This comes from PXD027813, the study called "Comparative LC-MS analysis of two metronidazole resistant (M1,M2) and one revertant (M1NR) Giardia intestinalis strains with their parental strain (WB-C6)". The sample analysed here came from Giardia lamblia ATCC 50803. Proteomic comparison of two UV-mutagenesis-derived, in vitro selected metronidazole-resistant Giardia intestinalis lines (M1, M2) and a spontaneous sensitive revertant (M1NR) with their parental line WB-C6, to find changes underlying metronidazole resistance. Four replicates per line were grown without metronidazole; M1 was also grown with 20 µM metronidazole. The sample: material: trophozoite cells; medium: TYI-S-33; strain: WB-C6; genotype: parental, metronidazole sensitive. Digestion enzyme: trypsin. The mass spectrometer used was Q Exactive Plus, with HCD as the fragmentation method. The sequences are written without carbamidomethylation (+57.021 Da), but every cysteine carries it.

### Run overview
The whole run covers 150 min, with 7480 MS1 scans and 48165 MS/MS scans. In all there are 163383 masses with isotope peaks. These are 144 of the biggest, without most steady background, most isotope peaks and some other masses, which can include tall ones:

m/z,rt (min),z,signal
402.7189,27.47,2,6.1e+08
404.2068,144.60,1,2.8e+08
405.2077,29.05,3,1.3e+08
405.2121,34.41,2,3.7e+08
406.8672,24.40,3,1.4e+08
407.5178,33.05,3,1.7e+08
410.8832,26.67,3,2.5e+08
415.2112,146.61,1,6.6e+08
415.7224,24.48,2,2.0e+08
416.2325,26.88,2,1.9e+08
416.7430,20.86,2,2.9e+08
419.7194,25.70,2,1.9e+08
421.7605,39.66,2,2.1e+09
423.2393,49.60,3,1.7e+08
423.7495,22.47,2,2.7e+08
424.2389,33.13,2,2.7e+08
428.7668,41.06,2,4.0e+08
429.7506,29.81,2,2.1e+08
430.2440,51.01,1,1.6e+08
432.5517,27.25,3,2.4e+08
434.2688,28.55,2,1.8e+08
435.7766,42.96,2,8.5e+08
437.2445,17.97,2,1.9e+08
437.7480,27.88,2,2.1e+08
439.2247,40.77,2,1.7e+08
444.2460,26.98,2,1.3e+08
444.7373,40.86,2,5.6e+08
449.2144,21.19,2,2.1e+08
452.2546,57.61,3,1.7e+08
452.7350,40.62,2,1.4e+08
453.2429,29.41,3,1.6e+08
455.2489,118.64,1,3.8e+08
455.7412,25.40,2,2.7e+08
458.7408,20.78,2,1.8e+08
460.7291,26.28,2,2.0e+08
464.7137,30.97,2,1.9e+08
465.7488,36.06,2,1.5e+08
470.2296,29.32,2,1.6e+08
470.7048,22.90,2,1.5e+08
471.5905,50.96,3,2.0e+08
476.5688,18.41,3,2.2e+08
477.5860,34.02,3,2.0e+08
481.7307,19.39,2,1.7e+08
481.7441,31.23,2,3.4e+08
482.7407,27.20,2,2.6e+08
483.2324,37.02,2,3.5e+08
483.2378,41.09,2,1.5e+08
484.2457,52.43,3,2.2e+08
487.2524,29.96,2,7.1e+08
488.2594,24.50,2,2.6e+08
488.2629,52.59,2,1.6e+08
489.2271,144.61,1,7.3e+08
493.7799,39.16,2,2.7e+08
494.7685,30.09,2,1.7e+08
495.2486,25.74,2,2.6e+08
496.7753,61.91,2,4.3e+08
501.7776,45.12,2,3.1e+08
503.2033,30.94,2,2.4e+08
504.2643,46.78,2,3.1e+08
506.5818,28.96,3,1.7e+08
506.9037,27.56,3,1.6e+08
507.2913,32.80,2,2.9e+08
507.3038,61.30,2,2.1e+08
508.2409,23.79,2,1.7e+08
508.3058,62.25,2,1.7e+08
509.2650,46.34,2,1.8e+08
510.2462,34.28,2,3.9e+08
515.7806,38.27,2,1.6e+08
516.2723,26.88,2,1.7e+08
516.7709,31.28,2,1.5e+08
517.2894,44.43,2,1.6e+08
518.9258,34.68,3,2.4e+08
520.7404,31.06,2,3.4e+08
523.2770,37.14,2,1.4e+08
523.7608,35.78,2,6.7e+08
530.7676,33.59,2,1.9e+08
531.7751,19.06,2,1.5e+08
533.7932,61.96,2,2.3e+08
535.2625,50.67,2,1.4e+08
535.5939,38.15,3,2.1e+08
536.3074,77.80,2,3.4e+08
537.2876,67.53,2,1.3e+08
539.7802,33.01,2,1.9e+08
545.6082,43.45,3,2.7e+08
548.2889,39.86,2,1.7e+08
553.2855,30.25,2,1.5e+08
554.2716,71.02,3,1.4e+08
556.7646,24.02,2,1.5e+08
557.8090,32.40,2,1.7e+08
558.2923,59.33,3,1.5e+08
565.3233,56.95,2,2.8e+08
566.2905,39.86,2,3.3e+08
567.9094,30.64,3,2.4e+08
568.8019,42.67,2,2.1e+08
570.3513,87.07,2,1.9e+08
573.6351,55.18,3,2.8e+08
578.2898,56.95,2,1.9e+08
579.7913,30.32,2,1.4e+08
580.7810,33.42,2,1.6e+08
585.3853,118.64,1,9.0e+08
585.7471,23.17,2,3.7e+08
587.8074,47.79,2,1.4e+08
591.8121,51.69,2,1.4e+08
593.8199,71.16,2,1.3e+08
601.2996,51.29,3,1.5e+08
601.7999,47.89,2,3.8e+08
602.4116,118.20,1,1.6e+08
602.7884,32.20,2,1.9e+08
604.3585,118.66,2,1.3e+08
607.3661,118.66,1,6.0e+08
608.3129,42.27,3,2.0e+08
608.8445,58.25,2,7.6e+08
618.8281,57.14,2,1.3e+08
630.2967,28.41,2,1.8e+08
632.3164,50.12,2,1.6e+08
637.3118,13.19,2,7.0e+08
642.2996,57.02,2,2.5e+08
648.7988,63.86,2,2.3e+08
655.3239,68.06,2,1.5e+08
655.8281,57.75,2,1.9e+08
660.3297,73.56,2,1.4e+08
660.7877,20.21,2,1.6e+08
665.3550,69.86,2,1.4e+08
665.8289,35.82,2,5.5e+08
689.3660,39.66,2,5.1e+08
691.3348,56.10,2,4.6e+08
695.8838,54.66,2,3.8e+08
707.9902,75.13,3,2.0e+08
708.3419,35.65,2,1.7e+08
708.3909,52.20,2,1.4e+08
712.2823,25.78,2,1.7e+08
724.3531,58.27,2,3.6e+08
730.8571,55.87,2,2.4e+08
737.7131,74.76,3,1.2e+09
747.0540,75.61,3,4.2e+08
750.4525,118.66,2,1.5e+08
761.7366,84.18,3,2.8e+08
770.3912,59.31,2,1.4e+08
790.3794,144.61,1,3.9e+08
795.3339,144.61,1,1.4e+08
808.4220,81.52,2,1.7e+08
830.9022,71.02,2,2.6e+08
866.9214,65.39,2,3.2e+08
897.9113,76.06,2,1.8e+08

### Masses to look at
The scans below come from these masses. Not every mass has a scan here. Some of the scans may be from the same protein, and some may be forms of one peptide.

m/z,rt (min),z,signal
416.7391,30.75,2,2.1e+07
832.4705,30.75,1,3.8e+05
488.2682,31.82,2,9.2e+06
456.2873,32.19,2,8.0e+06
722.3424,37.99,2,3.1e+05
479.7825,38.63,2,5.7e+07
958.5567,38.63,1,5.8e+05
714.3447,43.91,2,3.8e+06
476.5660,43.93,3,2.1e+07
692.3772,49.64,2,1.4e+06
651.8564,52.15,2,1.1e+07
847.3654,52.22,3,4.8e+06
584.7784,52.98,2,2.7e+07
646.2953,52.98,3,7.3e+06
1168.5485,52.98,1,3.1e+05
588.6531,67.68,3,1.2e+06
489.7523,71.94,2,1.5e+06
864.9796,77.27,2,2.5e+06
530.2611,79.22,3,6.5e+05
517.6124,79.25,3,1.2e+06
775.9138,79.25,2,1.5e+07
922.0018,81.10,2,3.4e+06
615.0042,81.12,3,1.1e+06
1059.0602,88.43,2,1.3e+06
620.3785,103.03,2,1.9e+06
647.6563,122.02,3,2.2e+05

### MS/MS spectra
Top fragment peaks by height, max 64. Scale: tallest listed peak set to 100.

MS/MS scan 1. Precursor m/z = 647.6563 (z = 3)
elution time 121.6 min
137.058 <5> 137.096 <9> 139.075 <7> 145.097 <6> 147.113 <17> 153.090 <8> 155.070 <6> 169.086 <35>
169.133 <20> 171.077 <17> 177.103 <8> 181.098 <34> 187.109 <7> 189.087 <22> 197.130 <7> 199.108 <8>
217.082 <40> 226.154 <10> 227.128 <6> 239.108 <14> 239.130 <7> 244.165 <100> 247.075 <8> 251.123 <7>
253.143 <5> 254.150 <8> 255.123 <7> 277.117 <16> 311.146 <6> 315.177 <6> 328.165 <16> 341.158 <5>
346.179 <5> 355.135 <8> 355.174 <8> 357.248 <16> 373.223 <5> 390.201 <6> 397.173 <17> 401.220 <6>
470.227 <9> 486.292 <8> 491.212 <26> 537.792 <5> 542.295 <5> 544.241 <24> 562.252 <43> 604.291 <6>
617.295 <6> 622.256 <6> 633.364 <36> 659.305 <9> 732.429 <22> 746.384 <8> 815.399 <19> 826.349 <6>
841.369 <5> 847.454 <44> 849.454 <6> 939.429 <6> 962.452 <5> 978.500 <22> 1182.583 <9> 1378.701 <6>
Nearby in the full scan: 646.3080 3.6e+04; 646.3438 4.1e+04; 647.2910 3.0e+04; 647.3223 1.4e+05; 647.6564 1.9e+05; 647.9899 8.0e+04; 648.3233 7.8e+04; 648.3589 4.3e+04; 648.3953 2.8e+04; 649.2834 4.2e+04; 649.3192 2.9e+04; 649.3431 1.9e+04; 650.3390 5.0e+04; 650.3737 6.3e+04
Best match: TDPTFPVGFMDVFEIPK picked at isotope +1
Confidence: confident
Source protein: 40S ribosomal protein S4 (GL50803_0011359, A8BFE3)
Labelled peaks: y1 at 147.113, internal PV-CO at 169.133, internal PT-H2O at 181.098, a2 at 189.087, internal PV at 197.130, internal PT at 199.108, b2 at 217.082, y2-H2O at 226.154, y2 at 244.165, internal MD at 247.075, internal PVG at 254.150, internal FE at 277.117, internal PTF-H2O at 328.165, internal PTF at 346.179, y3 at 357.248, internal FEI at 390.201, b4-H2O at 397.173, internal FPVG at 401.220, y4 at 486.292, internal DVFE at 491.212, internal PTFPV at 542.295, b5-H2O at 544.241, b5 at 562.252, y5 at 633.364, b6 at 659.305, y6 at 732.429, b8 at 815.399, y7 at 847.454, b9 at 962.452, y8 at 978.500, y10 at 1182.583, y12 at 1378.701

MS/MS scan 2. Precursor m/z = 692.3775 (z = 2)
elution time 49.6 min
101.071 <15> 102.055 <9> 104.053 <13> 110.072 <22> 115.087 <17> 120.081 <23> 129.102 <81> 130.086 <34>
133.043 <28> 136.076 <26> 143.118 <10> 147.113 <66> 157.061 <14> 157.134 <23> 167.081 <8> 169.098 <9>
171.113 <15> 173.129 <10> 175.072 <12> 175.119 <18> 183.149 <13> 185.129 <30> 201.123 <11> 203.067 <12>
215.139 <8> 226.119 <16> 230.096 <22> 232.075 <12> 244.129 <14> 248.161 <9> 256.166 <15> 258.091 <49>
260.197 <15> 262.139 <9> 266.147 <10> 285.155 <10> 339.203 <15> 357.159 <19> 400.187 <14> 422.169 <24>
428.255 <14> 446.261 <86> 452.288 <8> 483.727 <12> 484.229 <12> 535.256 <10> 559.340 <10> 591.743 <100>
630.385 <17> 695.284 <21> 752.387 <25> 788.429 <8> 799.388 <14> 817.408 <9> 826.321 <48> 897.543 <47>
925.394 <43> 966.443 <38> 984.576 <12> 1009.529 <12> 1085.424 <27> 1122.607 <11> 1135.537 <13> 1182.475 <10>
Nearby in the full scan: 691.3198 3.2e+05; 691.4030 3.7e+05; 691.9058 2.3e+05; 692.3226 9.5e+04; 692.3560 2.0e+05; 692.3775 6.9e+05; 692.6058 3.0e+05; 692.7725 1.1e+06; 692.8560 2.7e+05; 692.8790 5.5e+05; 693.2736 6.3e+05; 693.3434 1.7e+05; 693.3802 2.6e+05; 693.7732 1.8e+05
Best match: IGNDSPAVAIPTTK
Confidence: confident
Source protein: 40S ribosomal protein S4 (GL50803_0011359, A8BFE3)
Labelled peaks: y1-H2O at 129.102, y1-NH3 at 130.086, a2 at 143.118, y1 at 147.113, b2 at 171.113, y2 at 248.161, b3 at 285.155, internal PAVA at 339.203, b4 at 400.187, y4-H2O at 428.255, y4 at 446.261, internal PAVAI at 452.288, y5 at 559.340, y6 at 630.385, y9 at 897.543, y10 at 984.576

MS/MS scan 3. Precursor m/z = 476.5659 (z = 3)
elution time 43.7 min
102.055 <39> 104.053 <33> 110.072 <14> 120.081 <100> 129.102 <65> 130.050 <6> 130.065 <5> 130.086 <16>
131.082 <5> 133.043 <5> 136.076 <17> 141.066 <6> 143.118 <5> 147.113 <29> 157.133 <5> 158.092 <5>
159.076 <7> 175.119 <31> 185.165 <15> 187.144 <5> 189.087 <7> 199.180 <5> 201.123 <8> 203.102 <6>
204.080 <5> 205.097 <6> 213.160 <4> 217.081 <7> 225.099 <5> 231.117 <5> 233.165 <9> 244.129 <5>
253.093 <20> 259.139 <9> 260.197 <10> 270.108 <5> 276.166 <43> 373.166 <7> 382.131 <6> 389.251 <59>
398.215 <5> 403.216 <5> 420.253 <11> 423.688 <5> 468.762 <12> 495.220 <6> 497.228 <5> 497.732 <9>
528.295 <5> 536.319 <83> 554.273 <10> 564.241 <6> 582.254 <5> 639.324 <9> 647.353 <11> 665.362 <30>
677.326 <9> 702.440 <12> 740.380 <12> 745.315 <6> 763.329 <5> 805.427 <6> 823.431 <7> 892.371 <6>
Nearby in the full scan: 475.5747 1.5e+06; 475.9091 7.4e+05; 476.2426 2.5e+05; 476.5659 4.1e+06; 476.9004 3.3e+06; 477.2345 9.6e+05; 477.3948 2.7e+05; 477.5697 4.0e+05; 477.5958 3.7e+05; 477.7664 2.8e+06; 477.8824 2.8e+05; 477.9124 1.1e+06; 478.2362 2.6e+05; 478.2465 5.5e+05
Best match: MKDTEGTEFLTR
Confidence: confident
Source protein: 40S ribosomal protein S4 (GL50803_0011359, A8BFE3)
Labelled peaks: imm. E at 102.055, imm. M at 104.053, imm. F at 120.081, internal GT-CO at 131.082, internal GT-H2O at 141.066, y1-NH3 at 158.092, internal GT at 159.076, y1 at 175.119, internal DT-CO at 189.087, internal DT at 217.081, internal KD at 244.129, y2-NH3 at 259.139, y2 at 276.166, b7-H2O++ at 373.166, y3 at 389.251, y7-H2O++ at 403.216, y4 at 536.319, y5-H2O at 647.353, y5 at 665.362, b7-H2O at 745.315, b7 at 763.329, y7-H2O at 805.427, y7 at 823.431, b8 at 892.371

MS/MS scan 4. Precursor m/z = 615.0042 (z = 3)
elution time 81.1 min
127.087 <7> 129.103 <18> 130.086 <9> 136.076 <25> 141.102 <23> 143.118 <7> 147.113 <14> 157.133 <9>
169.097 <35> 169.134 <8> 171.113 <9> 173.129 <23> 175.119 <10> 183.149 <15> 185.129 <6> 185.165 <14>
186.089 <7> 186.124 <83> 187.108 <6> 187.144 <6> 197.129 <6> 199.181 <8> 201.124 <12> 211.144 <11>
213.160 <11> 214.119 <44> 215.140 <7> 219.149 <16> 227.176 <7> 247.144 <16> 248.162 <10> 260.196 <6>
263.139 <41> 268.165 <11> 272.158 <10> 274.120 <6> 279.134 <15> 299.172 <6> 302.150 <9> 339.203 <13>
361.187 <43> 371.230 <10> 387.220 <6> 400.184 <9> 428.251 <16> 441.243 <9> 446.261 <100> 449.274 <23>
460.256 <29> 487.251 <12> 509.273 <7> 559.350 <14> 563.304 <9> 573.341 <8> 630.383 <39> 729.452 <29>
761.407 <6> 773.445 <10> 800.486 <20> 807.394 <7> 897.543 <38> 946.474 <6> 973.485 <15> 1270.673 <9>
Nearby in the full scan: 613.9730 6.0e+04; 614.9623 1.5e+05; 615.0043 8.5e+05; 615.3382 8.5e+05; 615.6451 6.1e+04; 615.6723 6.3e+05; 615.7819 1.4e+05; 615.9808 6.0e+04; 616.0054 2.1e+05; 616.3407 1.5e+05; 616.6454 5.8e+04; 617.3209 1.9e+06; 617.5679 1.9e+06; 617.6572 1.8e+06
Against scan 2, the neutral mass is about 459.25 Da heavier. The peaks in common include scan 2's y1, y2, y4, y5, y6 and y9.
Best match: NVFVIGNDSPAVAIPTTK
Confidence: confident
Source protein: 40S ribosomal protein S4 (GL50803_0011359, A8BFE3)
Labelled peaks: y1-H2O at 129.103, y1-NH3 at 130.086, internal PA-CO at 141.102, internal IG-CO at 143.118, y1 at 147.113, internal AI-CO at 157.133, internal PA at 169.097, internal IG at 171.113, internal IP-CO at 183.149, internal AI at 185.129, internal VI-CO at 185.165, a2 at 186.124, internal IP at 211.144, internal VI at 213.160, b2 at 214.119, internal VF-CO at 219.149, internal VF at 247.144, y2 at 248.162, internal PAV at 268.165, internal PAVA at 339.203, b3 at 361.187, internal IGND at 400.184, y4-H2O at 428.251, y4 at 446.261, y9++ at 449.274, b4 at 460.256, y5 at 559.350, b5 at 573.341, y6 at 630.383, y7 at 729.452, y8 at 800.486, y9 at 897.543, y13 at 1270.673

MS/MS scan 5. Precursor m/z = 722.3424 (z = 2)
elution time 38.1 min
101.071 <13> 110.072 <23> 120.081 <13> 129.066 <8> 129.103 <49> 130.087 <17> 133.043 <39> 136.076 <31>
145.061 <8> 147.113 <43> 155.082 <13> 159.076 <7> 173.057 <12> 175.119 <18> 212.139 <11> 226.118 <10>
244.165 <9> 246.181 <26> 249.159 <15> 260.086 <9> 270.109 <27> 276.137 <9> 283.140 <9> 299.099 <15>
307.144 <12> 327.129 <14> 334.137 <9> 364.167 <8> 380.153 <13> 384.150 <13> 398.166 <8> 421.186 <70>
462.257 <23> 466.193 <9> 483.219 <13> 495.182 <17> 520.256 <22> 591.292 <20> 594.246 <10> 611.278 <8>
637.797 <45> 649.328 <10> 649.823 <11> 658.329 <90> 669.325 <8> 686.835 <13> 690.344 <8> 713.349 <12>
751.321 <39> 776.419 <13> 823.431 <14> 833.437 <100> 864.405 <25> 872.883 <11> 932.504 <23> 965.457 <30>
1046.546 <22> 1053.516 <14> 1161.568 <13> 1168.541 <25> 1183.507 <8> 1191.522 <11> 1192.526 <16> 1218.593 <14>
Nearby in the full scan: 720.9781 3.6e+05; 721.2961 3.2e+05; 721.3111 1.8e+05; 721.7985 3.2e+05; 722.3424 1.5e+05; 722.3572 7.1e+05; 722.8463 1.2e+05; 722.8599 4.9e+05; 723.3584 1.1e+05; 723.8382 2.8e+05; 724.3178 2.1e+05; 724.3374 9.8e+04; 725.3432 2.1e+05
Best match: M[Oxidation]KDTEGTEFLTR
Confidence: fairly confident
Source protein: 40S ribosomal protein S4 (GL50803_0011359, A8BFE3)
Labelled peaks: imm. F at 120.081, y1 at 175.119, b2-CH4SO at 212.139, b2 at 276.137, precursor-CH4SO++ at 690.344, precursor-H2O++ at 713.349, y7 at 823.431, y9 at 1053.516
Apparently also in the isolation window: DGSGCTLCAVGGCK [z=2] - y1 at 147.113, b2 at 173.057, b3 at 260.086, y2 at 307.144, y3 at 364.167, y4 at 421.186, y5 at 520.256, y6 at 591.292, y7 at 751.321, y8 at 864.405, y9 at 965.457

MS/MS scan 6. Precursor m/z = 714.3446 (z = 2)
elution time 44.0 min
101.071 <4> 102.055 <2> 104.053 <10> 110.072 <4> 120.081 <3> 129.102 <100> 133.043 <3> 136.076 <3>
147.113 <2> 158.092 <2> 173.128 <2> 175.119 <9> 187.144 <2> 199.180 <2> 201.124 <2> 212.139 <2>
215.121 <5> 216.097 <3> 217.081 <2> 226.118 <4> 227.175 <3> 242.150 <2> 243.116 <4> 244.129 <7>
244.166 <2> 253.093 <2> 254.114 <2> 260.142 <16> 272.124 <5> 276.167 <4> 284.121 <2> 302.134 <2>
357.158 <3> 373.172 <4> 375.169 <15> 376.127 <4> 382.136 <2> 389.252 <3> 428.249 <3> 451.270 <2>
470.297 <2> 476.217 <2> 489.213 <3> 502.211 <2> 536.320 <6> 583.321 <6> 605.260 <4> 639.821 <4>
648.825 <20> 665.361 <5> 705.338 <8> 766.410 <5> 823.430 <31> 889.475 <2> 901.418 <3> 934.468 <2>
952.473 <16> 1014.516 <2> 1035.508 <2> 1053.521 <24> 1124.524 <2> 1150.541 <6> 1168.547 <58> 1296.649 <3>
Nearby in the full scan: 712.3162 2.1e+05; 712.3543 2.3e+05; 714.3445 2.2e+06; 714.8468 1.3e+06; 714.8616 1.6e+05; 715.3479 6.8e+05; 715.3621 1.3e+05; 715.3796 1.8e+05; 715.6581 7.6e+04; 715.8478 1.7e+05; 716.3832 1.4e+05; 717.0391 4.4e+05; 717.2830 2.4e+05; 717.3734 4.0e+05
Same neutral mass as scan 3, in a different charge state and at about the same time. The peaks in common include scan 3's y1, y2, y3, y4, y5 and y7.
Best match: MKDTEGTEFLTR
Confidence: confident
Source protein: 40S ribosomal protein S4 (GL50803_0011359, A8BFE3)
Labelled peaks: imm. E at 102.055, imm. M at 104.053, imm. F at 120.081, y1-NH3 at 158.092, y1 at 175.119, internal DT at 217.081, b2-NH3 at 243.116, internal KD at 244.129, b2 at 260.142, y2 at 276.167, b3-H2O at 357.158, b3 at 375.169, y3 at 389.252, b4 at 476.217, y4 at 536.320, b5 at 605.260, y11-H2O++ at 639.821, y11++ at 648.825, y5 at 665.361, precursor-H2O++ at 705.338, y6 at 766.410, y7 at 823.430, y8-H2O at 934.468, y8 at 952.473, y9-H2O at 1035.508, y9 at 1053.521, y10-H2O at 1150.541, y10 at 1168.547, y11 at 1296.649

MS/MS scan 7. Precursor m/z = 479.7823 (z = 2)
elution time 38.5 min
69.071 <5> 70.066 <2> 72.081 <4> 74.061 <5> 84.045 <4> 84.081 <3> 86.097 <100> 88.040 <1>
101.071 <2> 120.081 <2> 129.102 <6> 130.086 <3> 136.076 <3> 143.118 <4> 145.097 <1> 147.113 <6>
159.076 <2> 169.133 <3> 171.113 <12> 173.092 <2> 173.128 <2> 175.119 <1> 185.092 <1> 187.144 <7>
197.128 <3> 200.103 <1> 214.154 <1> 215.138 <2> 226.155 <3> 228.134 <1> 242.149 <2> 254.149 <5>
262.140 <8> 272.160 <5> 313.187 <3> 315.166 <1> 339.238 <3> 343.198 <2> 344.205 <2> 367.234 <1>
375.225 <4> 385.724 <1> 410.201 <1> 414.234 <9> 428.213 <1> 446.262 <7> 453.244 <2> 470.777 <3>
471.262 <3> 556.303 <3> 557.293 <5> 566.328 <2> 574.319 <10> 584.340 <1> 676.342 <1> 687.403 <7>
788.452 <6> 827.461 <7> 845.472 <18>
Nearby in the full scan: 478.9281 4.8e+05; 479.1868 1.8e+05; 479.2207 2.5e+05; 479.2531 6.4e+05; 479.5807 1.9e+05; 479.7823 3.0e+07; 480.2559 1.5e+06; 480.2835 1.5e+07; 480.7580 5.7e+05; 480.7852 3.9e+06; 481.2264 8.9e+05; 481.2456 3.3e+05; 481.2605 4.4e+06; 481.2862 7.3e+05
Best match: IGTIQAIDK
Confidence: confident
Source protein: 40S ribosomal protein S4 (GL50803_0011359, A8BFE3)
Labelled peaks: imm. T at 74.061, imm. Q-NH3 at 84.045, imm. K-NH3 at 84.081, imm. L/I at 86.097, imm. D at 88.040, imm. Q at 101.071, y1-H2O at 129.102, y1-NH3 at 130.086, a2 at 143.118, y1 at 147.113, internal GT at 159.076, b2 at 171.113, internal TI-CO at 187.144, internal TI-H2O at 197.128, internal QA at 200.103, internal IQ-CO at 214.154, internal TI at 215.138, internal IQ at 242.149, b3-H2O at 254.149, y2 at 262.140, b3 at 272.160, internal IQA at 313.187, internal TIQ at 343.198, y6++ at 344.205, b4-H2O at 367.234, y3 at 375.225, y7-H2O++ at 385.724, y8-H2O++ at 414.234, internal QAID at 428.213, y4 at 446.262, precursor-H2O++ at 470.777, y5-H2O at 556.303, y5-NH3 at 557.293, b6-H2O at 566.328, y5 at 574.319, b6 at 584.340, y6 at 687.403, y7 at 788.452, y8-H2O at 827.461, y8 at 845.472

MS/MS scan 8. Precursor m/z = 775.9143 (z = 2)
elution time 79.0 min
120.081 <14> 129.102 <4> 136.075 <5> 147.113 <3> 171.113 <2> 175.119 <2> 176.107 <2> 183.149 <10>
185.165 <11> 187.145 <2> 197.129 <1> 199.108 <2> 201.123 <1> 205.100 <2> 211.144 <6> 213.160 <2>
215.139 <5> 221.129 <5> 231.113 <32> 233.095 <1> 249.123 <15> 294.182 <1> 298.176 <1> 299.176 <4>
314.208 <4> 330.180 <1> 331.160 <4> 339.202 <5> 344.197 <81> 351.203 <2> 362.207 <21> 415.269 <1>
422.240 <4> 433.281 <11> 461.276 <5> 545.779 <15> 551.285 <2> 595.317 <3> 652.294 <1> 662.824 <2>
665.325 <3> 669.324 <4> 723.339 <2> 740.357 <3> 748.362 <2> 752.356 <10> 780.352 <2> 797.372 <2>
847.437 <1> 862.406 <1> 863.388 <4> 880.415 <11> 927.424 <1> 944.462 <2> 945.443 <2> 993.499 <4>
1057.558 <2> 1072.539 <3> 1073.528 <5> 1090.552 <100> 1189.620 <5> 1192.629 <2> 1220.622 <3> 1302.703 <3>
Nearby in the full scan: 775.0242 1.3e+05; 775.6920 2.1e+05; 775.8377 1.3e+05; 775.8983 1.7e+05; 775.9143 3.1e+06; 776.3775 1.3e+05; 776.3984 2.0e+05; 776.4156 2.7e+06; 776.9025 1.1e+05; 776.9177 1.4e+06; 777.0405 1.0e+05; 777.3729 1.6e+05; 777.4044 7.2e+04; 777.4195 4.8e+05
Best match: FTLVPIQSNEAGFK
Confidence: confident
Source protein: 40S ribosomal protein S4 (GL50803_0011359, A8BFE3)
Labelled peaks: imm. F at 120.081, y1-H2O at 129.102, y1 at 147.113, internal PI-CO at 183.149, internal LV-CO at 185.165, internal TL-CO at 187.145, internal VP at 197.129, internal PI at 211.144, internal LV at 213.160, internal TL at 215.139, a2 at 221.129, b2-H2O at 231.113, b2 at 249.123, y2 at 294.182, internal TLV at 314.208, internal PIQ at 339.202, b3-H2O at 344.197, y3 at 351.203, b3 at 362.207, y4 at 422.240, a4 at 433.281, b4 at 461.276, y10++ at 545.779, y5 at 551.285, y11++ at 595.317, y6 at 665.325, internal PIQSNE at 669.324, y7 at 752.356, y8-H2O at 862.406, y8-NH3 at 863.388, y8 at 880.415, y9 at 993.499, y10-H2O at 1072.539, y10-NH3 at 1073.528, y10 at 1090.552, y11 at 1189.620, y12 at 1302.703

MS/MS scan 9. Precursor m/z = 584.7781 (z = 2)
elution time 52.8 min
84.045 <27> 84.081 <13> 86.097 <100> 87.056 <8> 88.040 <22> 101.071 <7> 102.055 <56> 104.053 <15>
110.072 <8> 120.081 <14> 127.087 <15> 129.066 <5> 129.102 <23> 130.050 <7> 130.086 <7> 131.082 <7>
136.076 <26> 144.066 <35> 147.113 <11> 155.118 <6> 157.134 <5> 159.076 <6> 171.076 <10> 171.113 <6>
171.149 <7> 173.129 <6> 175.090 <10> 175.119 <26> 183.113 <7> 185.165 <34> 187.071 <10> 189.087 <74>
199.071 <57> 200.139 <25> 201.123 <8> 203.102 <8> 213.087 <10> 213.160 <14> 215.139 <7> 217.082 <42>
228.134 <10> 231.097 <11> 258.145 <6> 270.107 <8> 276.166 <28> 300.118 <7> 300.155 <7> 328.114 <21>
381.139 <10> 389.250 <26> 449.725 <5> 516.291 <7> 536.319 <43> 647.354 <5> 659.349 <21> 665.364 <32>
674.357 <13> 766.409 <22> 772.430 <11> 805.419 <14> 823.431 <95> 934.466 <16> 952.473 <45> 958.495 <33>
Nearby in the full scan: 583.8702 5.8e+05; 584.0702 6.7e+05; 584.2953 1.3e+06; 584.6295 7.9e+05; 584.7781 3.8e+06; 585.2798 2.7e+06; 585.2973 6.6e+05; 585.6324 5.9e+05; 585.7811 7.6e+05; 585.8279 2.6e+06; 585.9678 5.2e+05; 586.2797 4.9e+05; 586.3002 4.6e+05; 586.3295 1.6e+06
Compared with scan 6, this peptide measures about 259.13 Da lighter. Shared peaks include that scan's y1, y2, y3, y4, y5, y6, y7 and y8. Moved by the same mass: scan 6's b4 to 217.082 (b2 here).
Best match: DTEGTEFLTR
Confidence: confident
Source protein: 40S ribosomal protein S4 (GL50803_0011359, A8BFE3)
Labelled peaks: imm. E-H2O at 84.045, imm. L/I at 86.097, a1 at 88.040, imm. E at 102.055, imm. F at 120.081, internal GT-CO at 131.082, internal GT at 159.076, y1 at 175.119, internal EG at 187.071, a2 at 189.087, b2-H2O at 199.071, internal TE-CO at 203.102, internal TE-H2O at 213.087, internal LT at 215.139, b2 at 217.082, internal TE at 231.097, y2 at 276.166, b3-H2O at 328.114, y3 at 389.250, y4 at 536.319, y5-H2O at 647.354, y5 at 665.364, y6 at 766.409, y7-H2O at 805.419, y7 at 823.431, y8-H2O at 934.466, y8 at 952.473

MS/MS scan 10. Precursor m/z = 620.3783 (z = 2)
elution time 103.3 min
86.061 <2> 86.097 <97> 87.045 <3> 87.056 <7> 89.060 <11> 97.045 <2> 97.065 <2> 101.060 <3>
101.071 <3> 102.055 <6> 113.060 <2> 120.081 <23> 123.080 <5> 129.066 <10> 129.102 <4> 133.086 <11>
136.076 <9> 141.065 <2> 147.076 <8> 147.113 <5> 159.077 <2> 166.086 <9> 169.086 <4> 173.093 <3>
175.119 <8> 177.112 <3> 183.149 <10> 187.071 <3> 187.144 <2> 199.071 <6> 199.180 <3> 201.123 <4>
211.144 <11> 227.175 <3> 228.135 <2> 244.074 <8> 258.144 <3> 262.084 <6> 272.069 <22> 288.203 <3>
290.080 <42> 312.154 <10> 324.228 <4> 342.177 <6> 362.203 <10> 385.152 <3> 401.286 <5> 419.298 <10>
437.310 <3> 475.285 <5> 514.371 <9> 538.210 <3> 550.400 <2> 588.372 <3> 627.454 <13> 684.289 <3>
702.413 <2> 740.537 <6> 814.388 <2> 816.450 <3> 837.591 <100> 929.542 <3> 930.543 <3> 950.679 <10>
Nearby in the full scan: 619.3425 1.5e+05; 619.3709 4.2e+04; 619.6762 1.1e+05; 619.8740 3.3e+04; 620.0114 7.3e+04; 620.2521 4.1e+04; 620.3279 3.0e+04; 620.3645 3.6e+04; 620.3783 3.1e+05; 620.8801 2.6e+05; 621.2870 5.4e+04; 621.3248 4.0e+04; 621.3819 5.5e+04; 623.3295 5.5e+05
Best match: ECIPLILILR
Confidence: confident
Source protein: 40S ribosomal protein S4 (GL50803_0011359, A8BFE3)
Labelled peaks: imm. L/I at 86.097, a1 at 102.055, y1 at 175.119, internal IP-CO at 183.149, internal LI-CO at 199.180, internal IP at 211.144, internal LI at 227.175, a2 at 262.084, b2-H2O at 272.069, y2 at 288.203, b2 at 290.080, internal IPL at 324.228, b3-H2O at 385.152, y3 at 401.286, y7++ at 419.298, internal IPLI at 437.310, y4 at 514.371, y5 at 627.454, y6 at 740.537, y7 at 837.591, y8 at 950.679

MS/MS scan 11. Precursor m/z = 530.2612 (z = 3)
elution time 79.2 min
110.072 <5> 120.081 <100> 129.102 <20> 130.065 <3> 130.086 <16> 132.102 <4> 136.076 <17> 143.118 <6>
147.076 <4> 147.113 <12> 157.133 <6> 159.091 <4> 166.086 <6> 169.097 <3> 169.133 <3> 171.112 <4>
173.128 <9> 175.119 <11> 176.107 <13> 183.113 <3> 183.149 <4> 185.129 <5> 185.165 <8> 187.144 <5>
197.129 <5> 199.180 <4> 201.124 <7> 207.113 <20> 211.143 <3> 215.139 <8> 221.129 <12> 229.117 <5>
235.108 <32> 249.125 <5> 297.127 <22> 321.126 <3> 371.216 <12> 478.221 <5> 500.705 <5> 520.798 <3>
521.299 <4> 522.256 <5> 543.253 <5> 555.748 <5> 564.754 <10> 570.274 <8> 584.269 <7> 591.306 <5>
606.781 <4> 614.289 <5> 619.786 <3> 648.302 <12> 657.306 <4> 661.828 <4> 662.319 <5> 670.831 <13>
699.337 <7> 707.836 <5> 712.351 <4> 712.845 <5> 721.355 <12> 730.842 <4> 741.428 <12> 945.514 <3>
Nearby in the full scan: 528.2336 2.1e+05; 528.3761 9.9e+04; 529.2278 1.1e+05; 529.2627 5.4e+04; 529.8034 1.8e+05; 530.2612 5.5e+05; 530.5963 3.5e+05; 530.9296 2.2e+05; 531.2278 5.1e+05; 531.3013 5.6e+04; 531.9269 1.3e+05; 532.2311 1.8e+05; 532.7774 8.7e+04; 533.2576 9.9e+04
Best match: FTLVPIQSNEAGFK and a calcium ion in place of two protons (+37.947 Da), position not fixed by the fragments
Confidence: tentative
Source protein: 40S ribosomal protein S4 (GL50803_0011359, A8BFE3), if the peptide is right
Labelled peaks: imm. F at 120.081, y1-H2O at 129.102, y1-NH3 at 130.086, y1 at 147.113, y3++ at 176.107, a2 at 221.129, b2 at 249.125, y10-H2O++ at 555.748, y10++ at 564.754, y11++ at 614.289, y12-H2O++ at 661.828, y12-NH3++ at 662.319, y12++ at 670.831, y13-H2O++ at 712.351, y13-NH3++ at 712.845, y13++ at 721.355

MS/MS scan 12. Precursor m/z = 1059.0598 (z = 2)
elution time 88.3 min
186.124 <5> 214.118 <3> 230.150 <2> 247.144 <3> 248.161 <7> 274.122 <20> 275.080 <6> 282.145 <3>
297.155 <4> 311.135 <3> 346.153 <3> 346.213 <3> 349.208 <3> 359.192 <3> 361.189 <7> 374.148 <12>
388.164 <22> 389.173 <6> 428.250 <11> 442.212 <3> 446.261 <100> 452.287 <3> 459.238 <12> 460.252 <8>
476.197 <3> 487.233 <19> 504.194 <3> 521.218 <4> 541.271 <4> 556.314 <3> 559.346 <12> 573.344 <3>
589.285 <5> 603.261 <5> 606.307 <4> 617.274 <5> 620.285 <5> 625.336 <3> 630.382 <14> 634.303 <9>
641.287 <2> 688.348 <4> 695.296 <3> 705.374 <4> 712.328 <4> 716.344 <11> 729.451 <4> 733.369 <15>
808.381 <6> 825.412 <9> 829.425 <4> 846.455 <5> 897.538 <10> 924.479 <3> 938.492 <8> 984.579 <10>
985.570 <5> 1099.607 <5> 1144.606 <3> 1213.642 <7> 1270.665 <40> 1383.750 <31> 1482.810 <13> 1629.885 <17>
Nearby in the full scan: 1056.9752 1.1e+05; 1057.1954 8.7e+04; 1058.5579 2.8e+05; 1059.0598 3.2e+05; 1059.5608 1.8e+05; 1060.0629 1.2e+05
Best match: LCNVFVIGNDSPAVAIPTTK picked at isotope +1
Confidence: confident
Source protein: 40S ribosomal protein S4 (GL50803_0011359, A8BFE3)
Labelled peaks: internal NV-CO at 186.124, internal NV at 214.118, y2-H2O at 230.150, internal VF at 247.144, y2 at 248.161, b2 at 274.122, internal CN at 275.080, internal VFV at 346.213, y3 at 349.208, internal NVF at 361.189, internal CNV at 374.148, b3 at 388.164, y4-H2O at 428.250, y4 at 446.261, internal PAVAI at 452.287, a4 at 459.238, internal NVFV at 460.252, b4 at 487.233, internal CNVF at 521.218, y5 at 559.346, a5 at 606.307, b5-NH3 at 617.274, y6 at 630.382, b5 at 634.303, a6 at 705.374, b6-NH3 at 716.344, y7 at 729.451, b6 at 733.369, b7-NH3 at 829.425, b7 at 846.455, y9 at 897.538, y10 at 984.579, y11 at 1099.607, y12 at 1213.642, y13 at 1270.665, y14 at 1383.750, y15 at 1482.810, y16 at 1629.885

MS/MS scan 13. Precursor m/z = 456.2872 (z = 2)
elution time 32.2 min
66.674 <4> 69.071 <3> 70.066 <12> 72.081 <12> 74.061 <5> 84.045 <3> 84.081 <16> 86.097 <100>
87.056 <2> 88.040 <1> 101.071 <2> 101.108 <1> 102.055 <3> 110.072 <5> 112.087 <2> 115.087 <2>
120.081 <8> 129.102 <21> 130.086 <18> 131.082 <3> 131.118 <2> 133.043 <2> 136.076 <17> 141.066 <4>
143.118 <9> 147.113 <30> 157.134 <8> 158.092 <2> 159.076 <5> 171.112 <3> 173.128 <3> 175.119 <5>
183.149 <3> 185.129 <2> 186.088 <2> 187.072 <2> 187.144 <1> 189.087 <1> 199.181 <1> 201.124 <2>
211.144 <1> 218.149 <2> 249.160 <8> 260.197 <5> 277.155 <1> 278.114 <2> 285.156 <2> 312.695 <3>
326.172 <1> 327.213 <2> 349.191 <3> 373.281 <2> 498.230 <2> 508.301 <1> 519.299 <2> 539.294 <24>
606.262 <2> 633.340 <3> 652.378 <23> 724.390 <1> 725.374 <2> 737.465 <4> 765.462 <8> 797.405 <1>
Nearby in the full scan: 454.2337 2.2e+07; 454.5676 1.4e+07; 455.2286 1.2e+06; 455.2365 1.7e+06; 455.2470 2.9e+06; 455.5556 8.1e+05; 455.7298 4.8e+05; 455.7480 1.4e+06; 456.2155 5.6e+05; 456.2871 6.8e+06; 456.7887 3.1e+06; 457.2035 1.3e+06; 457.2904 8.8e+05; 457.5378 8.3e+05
Best match: GIRPDIIK
Confidence: fairly confident
Source protein: 40S ribosomal protein S4 (GL50803_0011359, A8BFE3)
Labelled peaks: imm. P at 70.066, imm. K-NH3 at 84.081, imm. L/I at 86.097, imm. D at 88.040, imm. K at 101.108, imm. R-NH3 at 112.087, y1-H2O at 129.102, y1-NH3 at 130.086, a2 at 143.118, y1 at 147.113, b2 at 171.112, y2 at 260.197, internal PDI at 326.172, b3 at 327.213, y3 at 373.281, b5 at 539.294, b6 at 652.378, a7 at 737.465, b7 at 765.462

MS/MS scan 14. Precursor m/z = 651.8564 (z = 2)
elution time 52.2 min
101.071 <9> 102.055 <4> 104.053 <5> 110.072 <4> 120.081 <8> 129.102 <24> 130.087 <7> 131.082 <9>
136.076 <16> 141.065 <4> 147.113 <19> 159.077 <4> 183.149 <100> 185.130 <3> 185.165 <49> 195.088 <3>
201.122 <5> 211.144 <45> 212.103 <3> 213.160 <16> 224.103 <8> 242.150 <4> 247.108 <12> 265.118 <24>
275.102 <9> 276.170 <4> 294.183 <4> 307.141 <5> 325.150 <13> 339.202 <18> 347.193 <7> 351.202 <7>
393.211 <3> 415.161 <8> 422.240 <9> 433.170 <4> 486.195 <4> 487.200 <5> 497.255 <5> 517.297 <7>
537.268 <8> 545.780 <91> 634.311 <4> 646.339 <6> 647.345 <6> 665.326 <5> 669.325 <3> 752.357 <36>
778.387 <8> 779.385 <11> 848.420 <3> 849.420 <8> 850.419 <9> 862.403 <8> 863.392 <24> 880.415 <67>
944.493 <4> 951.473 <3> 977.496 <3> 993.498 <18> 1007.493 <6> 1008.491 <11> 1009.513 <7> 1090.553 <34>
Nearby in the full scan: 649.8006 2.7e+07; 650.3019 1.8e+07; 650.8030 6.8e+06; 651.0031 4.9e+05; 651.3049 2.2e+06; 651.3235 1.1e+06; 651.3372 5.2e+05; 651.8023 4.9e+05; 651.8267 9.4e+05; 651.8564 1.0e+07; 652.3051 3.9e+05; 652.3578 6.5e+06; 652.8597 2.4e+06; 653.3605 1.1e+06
Compared with scan 8, the neutral mass is about 248.12 Da lighter. The peaks in common include scan 8's y3, y4, y6, y7, y8, y9, y10 and y10++. Moved by the same mass: scan 8's b4 to 213.160 (b2 here).
Best match: LVPIQSNEAGFK
Confidence: confident
Source protein: 40S ribosomal protein S4 (GL50803_0011359, A8BFE3)
Labelled peaks: imm. Q at 101.071, imm. E at 102.055, imm. F at 120.081, y1-H2O at 129.102, y1-NH3 at 130.087, y1 at 147.113, internal PI-CO at 183.149, a2 at 185.165, internal PI at 211.144, b2 at 213.160, internal IQ at 242.150, y2-H2O at 276.170, y2 at 294.183, internal PIQ at 339.202, y3 at 351.202, y4 at 422.240, y9++ at 497.255, y10-NH3++ at 537.268, y10++ at 545.780, y6 at 665.326, internal PIQSNE at 669.325, y7 at 752.357, y8-H2O at 862.403, y8-NH3 at 863.392, y8 at 880.415, y9 at 993.498, y10 at 1090.553

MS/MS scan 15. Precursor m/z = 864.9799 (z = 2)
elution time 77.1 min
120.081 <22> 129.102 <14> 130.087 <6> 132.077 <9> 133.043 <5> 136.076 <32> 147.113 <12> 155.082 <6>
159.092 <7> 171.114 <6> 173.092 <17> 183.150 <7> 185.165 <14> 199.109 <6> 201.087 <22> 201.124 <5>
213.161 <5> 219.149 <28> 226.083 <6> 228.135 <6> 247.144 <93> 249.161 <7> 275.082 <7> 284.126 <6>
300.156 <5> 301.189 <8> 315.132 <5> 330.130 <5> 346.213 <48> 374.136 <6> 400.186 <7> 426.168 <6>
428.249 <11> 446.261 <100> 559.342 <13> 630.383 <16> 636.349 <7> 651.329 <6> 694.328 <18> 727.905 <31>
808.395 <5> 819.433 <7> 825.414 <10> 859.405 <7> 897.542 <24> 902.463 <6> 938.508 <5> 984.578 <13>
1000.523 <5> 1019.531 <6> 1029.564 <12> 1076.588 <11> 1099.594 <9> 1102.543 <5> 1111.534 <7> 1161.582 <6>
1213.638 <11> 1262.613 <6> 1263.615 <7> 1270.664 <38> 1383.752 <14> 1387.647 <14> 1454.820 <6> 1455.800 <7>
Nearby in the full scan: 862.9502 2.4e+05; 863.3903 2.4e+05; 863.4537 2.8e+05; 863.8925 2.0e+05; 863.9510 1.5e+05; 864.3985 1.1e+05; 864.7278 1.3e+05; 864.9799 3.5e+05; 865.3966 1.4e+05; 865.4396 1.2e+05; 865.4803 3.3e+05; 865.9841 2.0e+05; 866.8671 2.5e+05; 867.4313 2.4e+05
Relative to scan 4, this peptide measures about 114.05 Da lighter. Shared peaks include scan 4's y1, y4, y5, y6, y9 and y13. Moved by the same mass: scan 4's b3 to 247.144 (b2 here), b4 to 346.213 (b3 here).
Best match: VFVIGNDSPAVAIPTTK
Confidence: confident
Source protein: 40S ribosomal protein S4 (GL50803_0011359, A8BFE3)
Labelled peaks: imm. F at 120.081, y1-H2O at 129.102, y1-NH3 at 130.087, y1 at 147.113, internal IG at 171.114, internal VI-CO at 185.165, internal PT at 199.109, internal VI at 213.161, a2 at 219.149, b2 at 247.144, internal PTT at 300.156, b3 at 346.213, internal IGND at 400.186, y4-H2O at 428.249, y4 at 446.261, y5 at 559.342, y6 at 630.383, y9 at 897.542, y10 at 984.578, y12 at 1213.638, y13 at 1270.664, y14 at 1383.752

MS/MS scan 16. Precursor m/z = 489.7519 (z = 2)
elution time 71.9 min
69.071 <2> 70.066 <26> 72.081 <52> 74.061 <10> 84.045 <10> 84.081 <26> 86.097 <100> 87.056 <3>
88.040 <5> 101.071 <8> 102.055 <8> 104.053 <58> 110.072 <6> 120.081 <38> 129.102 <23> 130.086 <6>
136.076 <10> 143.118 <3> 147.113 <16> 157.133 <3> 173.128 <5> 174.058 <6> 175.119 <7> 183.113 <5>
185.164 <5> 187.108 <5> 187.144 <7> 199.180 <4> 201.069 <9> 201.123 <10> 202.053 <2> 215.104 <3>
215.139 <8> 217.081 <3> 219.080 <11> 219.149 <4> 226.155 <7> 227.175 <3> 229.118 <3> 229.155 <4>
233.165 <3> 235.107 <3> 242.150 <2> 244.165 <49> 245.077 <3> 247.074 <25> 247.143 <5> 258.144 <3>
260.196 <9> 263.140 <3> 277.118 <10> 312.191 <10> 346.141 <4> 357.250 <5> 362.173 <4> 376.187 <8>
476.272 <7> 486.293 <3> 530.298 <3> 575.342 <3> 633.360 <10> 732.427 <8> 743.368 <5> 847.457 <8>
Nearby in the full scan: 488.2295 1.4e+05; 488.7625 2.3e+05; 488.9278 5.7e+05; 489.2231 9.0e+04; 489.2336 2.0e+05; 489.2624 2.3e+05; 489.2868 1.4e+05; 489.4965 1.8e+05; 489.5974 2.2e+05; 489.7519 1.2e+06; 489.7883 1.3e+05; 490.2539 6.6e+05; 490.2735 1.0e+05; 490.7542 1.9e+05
Best match: MDVFEIPK
Confidence: confident
Source protein: 40S ribosomal protein S4 (GL50803_0011359, A8BFE3)
Labelled peaks: imm. P at 70.066, imm. V at 72.081, imm. E-H2O at 84.045, imm. K-NH3 at 84.081, imm. L/I at 86.097, imm. D at 88.040, imm. E at 102.055, imm. M at 104.053, imm. F at 120.081, y1-H2O at 129.102, y1-NH3 at 130.086, y1 at 147.113, internal DV-CO at 187.108, internal DV at 215.104, a2 at 219.080, internal VF-CO at 219.149, y2-H2O at 226.155, y2 at 244.165, b2 at 247.074, internal VF at 247.143, internal FE at 277.118, b3 at 346.141, y3 at 357.250, internal DVF at 362.173, internal VFE at 376.187, y4 at 486.293, y5 at 633.360, y6 at 732.427, y7 at 847.457

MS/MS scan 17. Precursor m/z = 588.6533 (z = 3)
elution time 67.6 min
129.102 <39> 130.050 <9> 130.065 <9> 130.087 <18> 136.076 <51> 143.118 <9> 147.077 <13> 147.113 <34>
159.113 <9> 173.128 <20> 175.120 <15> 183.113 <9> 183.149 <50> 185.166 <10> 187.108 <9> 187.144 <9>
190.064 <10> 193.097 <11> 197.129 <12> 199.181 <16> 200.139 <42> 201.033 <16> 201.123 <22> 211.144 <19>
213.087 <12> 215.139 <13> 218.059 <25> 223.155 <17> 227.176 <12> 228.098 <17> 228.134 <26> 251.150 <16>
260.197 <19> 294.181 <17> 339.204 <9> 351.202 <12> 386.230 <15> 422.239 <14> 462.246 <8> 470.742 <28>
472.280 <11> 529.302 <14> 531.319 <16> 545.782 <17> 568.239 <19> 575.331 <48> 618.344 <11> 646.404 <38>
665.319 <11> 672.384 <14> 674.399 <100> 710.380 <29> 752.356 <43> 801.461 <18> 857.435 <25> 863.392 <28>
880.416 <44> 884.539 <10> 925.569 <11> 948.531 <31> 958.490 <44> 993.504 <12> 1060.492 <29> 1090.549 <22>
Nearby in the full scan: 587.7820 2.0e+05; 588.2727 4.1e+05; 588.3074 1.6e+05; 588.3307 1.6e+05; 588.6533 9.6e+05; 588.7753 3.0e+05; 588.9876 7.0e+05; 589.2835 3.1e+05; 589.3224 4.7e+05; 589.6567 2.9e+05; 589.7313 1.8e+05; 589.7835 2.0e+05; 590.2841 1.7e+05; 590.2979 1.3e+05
Relative to scan 8, the neutral mass is about 213.12 Da heavier. Shared peaks include that scan's y3, y4, y6, y7, y8, y9, y10 and y10++. Shifted by that mass: that scan's b2 to 462.246 (b4 here), b3 to 575.331 (b5 here), b4 to 674.399 (b6 here).
Best match: GRFTLVPIQSNEAGFK
Confidence: confident
Source protein: 40S ribosomal protein S4 (GL50803_0011359, A8BFE3)
Labelled peaks: y1-H2O at 129.102, y1-NH3 at 130.087, y1 at 147.113, y2 at 294.181, internal PIQ at 339.204, y3 at 351.202, b7++ at 386.230, y4 at 422.239, b4 at 462.246, y10++ at 545.782, b5 at 575.331, a6 at 646.404, y6 at 665.319, b6 at 674.399, y7 at 752.356, y8-NH3 at 863.392, y8 at 880.416, b8 at 884.539, y9 at 993.504, y10 at 1090.549

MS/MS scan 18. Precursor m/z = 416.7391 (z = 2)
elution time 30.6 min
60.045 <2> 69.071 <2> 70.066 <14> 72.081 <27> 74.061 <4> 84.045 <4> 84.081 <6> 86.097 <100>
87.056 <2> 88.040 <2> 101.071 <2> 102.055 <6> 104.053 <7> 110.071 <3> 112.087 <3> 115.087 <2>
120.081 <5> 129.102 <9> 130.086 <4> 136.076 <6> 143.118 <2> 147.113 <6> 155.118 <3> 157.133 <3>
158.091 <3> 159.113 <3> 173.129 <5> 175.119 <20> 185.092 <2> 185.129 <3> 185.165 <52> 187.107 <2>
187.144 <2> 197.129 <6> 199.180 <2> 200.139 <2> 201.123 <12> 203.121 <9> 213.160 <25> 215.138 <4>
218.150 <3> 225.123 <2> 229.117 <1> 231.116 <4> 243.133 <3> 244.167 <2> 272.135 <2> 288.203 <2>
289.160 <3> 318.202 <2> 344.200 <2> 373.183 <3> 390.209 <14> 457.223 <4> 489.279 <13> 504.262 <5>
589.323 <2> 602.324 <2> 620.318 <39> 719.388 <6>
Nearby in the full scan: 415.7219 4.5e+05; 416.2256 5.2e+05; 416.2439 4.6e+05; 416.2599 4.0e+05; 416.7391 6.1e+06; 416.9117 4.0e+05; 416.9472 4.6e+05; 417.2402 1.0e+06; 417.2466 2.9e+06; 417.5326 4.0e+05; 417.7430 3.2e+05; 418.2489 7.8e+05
Best match: IVMVTGGR
Confidence: confident
Source protein: 40S ribosomal protein S4 (GL50803_0011359, A8BFE3)
Labelled peaks: imm. V at 72.081, imm. T at 74.061, imm. L/I at 86.097, imm. M at 104.053, imm. R-NH3 at 112.087, y1-NH3 at 158.091, internal VT-CO at 173.129, y1 at 175.119, a2 at 185.165, internal VT at 201.123, internal VM-CO at 203.121, b2 at 213.160, internal VM at 231.116, y3-NH3 at 272.135, y3 at 289.160, b3 at 344.200, y4-NH3 at 373.183, y4 at 390.209, y5 at 489.279, y6 at 620.318, y7 at 719.388

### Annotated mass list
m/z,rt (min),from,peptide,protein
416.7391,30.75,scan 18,IVMVTGGR,40S ribosomal protein S4 (A8BFE3)
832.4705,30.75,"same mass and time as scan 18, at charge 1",IVMVTGGR,40S ribosomal protein S4 (A8BFE3)
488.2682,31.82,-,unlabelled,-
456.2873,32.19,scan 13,GIRPDIIK,40S ribosomal protein S4 (A8BFE3)
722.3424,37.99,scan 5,M[Oxidation]KDTEGTEFLTR,40S ribosomal protein S4 (A8BFE3)
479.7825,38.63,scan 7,IGTIQAIDK,40S ribosomal protein S4 (A8BFE3)
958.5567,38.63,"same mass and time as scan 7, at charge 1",IGTIQAIDK,40S ribosomal protein S4 (A8BFE3)
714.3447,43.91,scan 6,MKDTEGTEFLTR,40S ribosomal protein S4 (A8BFE3)
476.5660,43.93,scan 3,MKDTEGTEFLTR,40S ribosomal protein S4 (A8BFE3)
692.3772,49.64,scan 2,IGNDSPAVAIPTTK,40S ribosomal protein S4 (A8BFE3)
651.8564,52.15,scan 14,LVPIQSNEAGFK,40S ribosomal protein S4 (A8BFE3)
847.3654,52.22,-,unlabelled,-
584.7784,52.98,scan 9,DTEGTEFLTR,40S ribosomal protein S4 (A8BFE3)
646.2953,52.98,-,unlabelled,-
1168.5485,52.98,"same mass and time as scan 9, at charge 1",DTEGTEFLTR,40S ribosomal protein S4 (A8BFE3)
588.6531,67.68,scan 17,GRFTLVPIQSNEAGFK,40S ribosomal protein S4 (A8BFE3)
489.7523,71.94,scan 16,MDVFEIPK,40S ribosomal protein S4 (A8BFE3)
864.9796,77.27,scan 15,VFVIGNDSPAVAIPTTK,40S ribosomal protein S4 (A8BFE3)
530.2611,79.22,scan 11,"FTLVPIQSNEAGFK, carrying a calcium ion in place of two protons (+37.947 Da) at an undetermined site (only a guess)","40S ribosomal protein S4 (A8BFE3), if the peptide is right"
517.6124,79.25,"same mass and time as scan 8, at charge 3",FTLVPIQSNEAGFK,40S ribosomal protein S4 (A8BFE3)
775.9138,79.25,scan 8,FTLVPIQSNEAGFK,40S ribosomal protein S4 (A8BFE3)
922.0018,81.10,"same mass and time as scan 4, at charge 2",NVFVIGNDSPAVAIPTTK,40S ribosomal protein S4 (A8BFE3)
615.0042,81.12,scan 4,NVFVIGNDSPAVAIPTTK,40S ribosomal protein S4 (A8BFE3)
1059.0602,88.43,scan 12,LCNVFVIGNDSPAVAIPTTK picked at isotope +1,40S ribosomal protein S4 (A8BFE3)
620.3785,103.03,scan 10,ECIPLILILR,40S ribosomal protein S4 (A8BFE3)
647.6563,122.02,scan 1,TDPTFPVGFMDVFEIPK picked at isotope +1,40S ribosomal protein S4 (A8BFE3)

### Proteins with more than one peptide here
- Scans 1, 2, 3, 4, 5, 6, 7, 8, 9, 10, 12, 13, 14, 15, 16, 17 and 18: 15 peptides of 40S ribosomal protein S4 (GL50803_0011359, A8BFE3). These scans cover residues 40-49, 78-94, 107-122, 180-187, 192-200 and 210-249 of its 268 residues. Scan 11 may belong here too.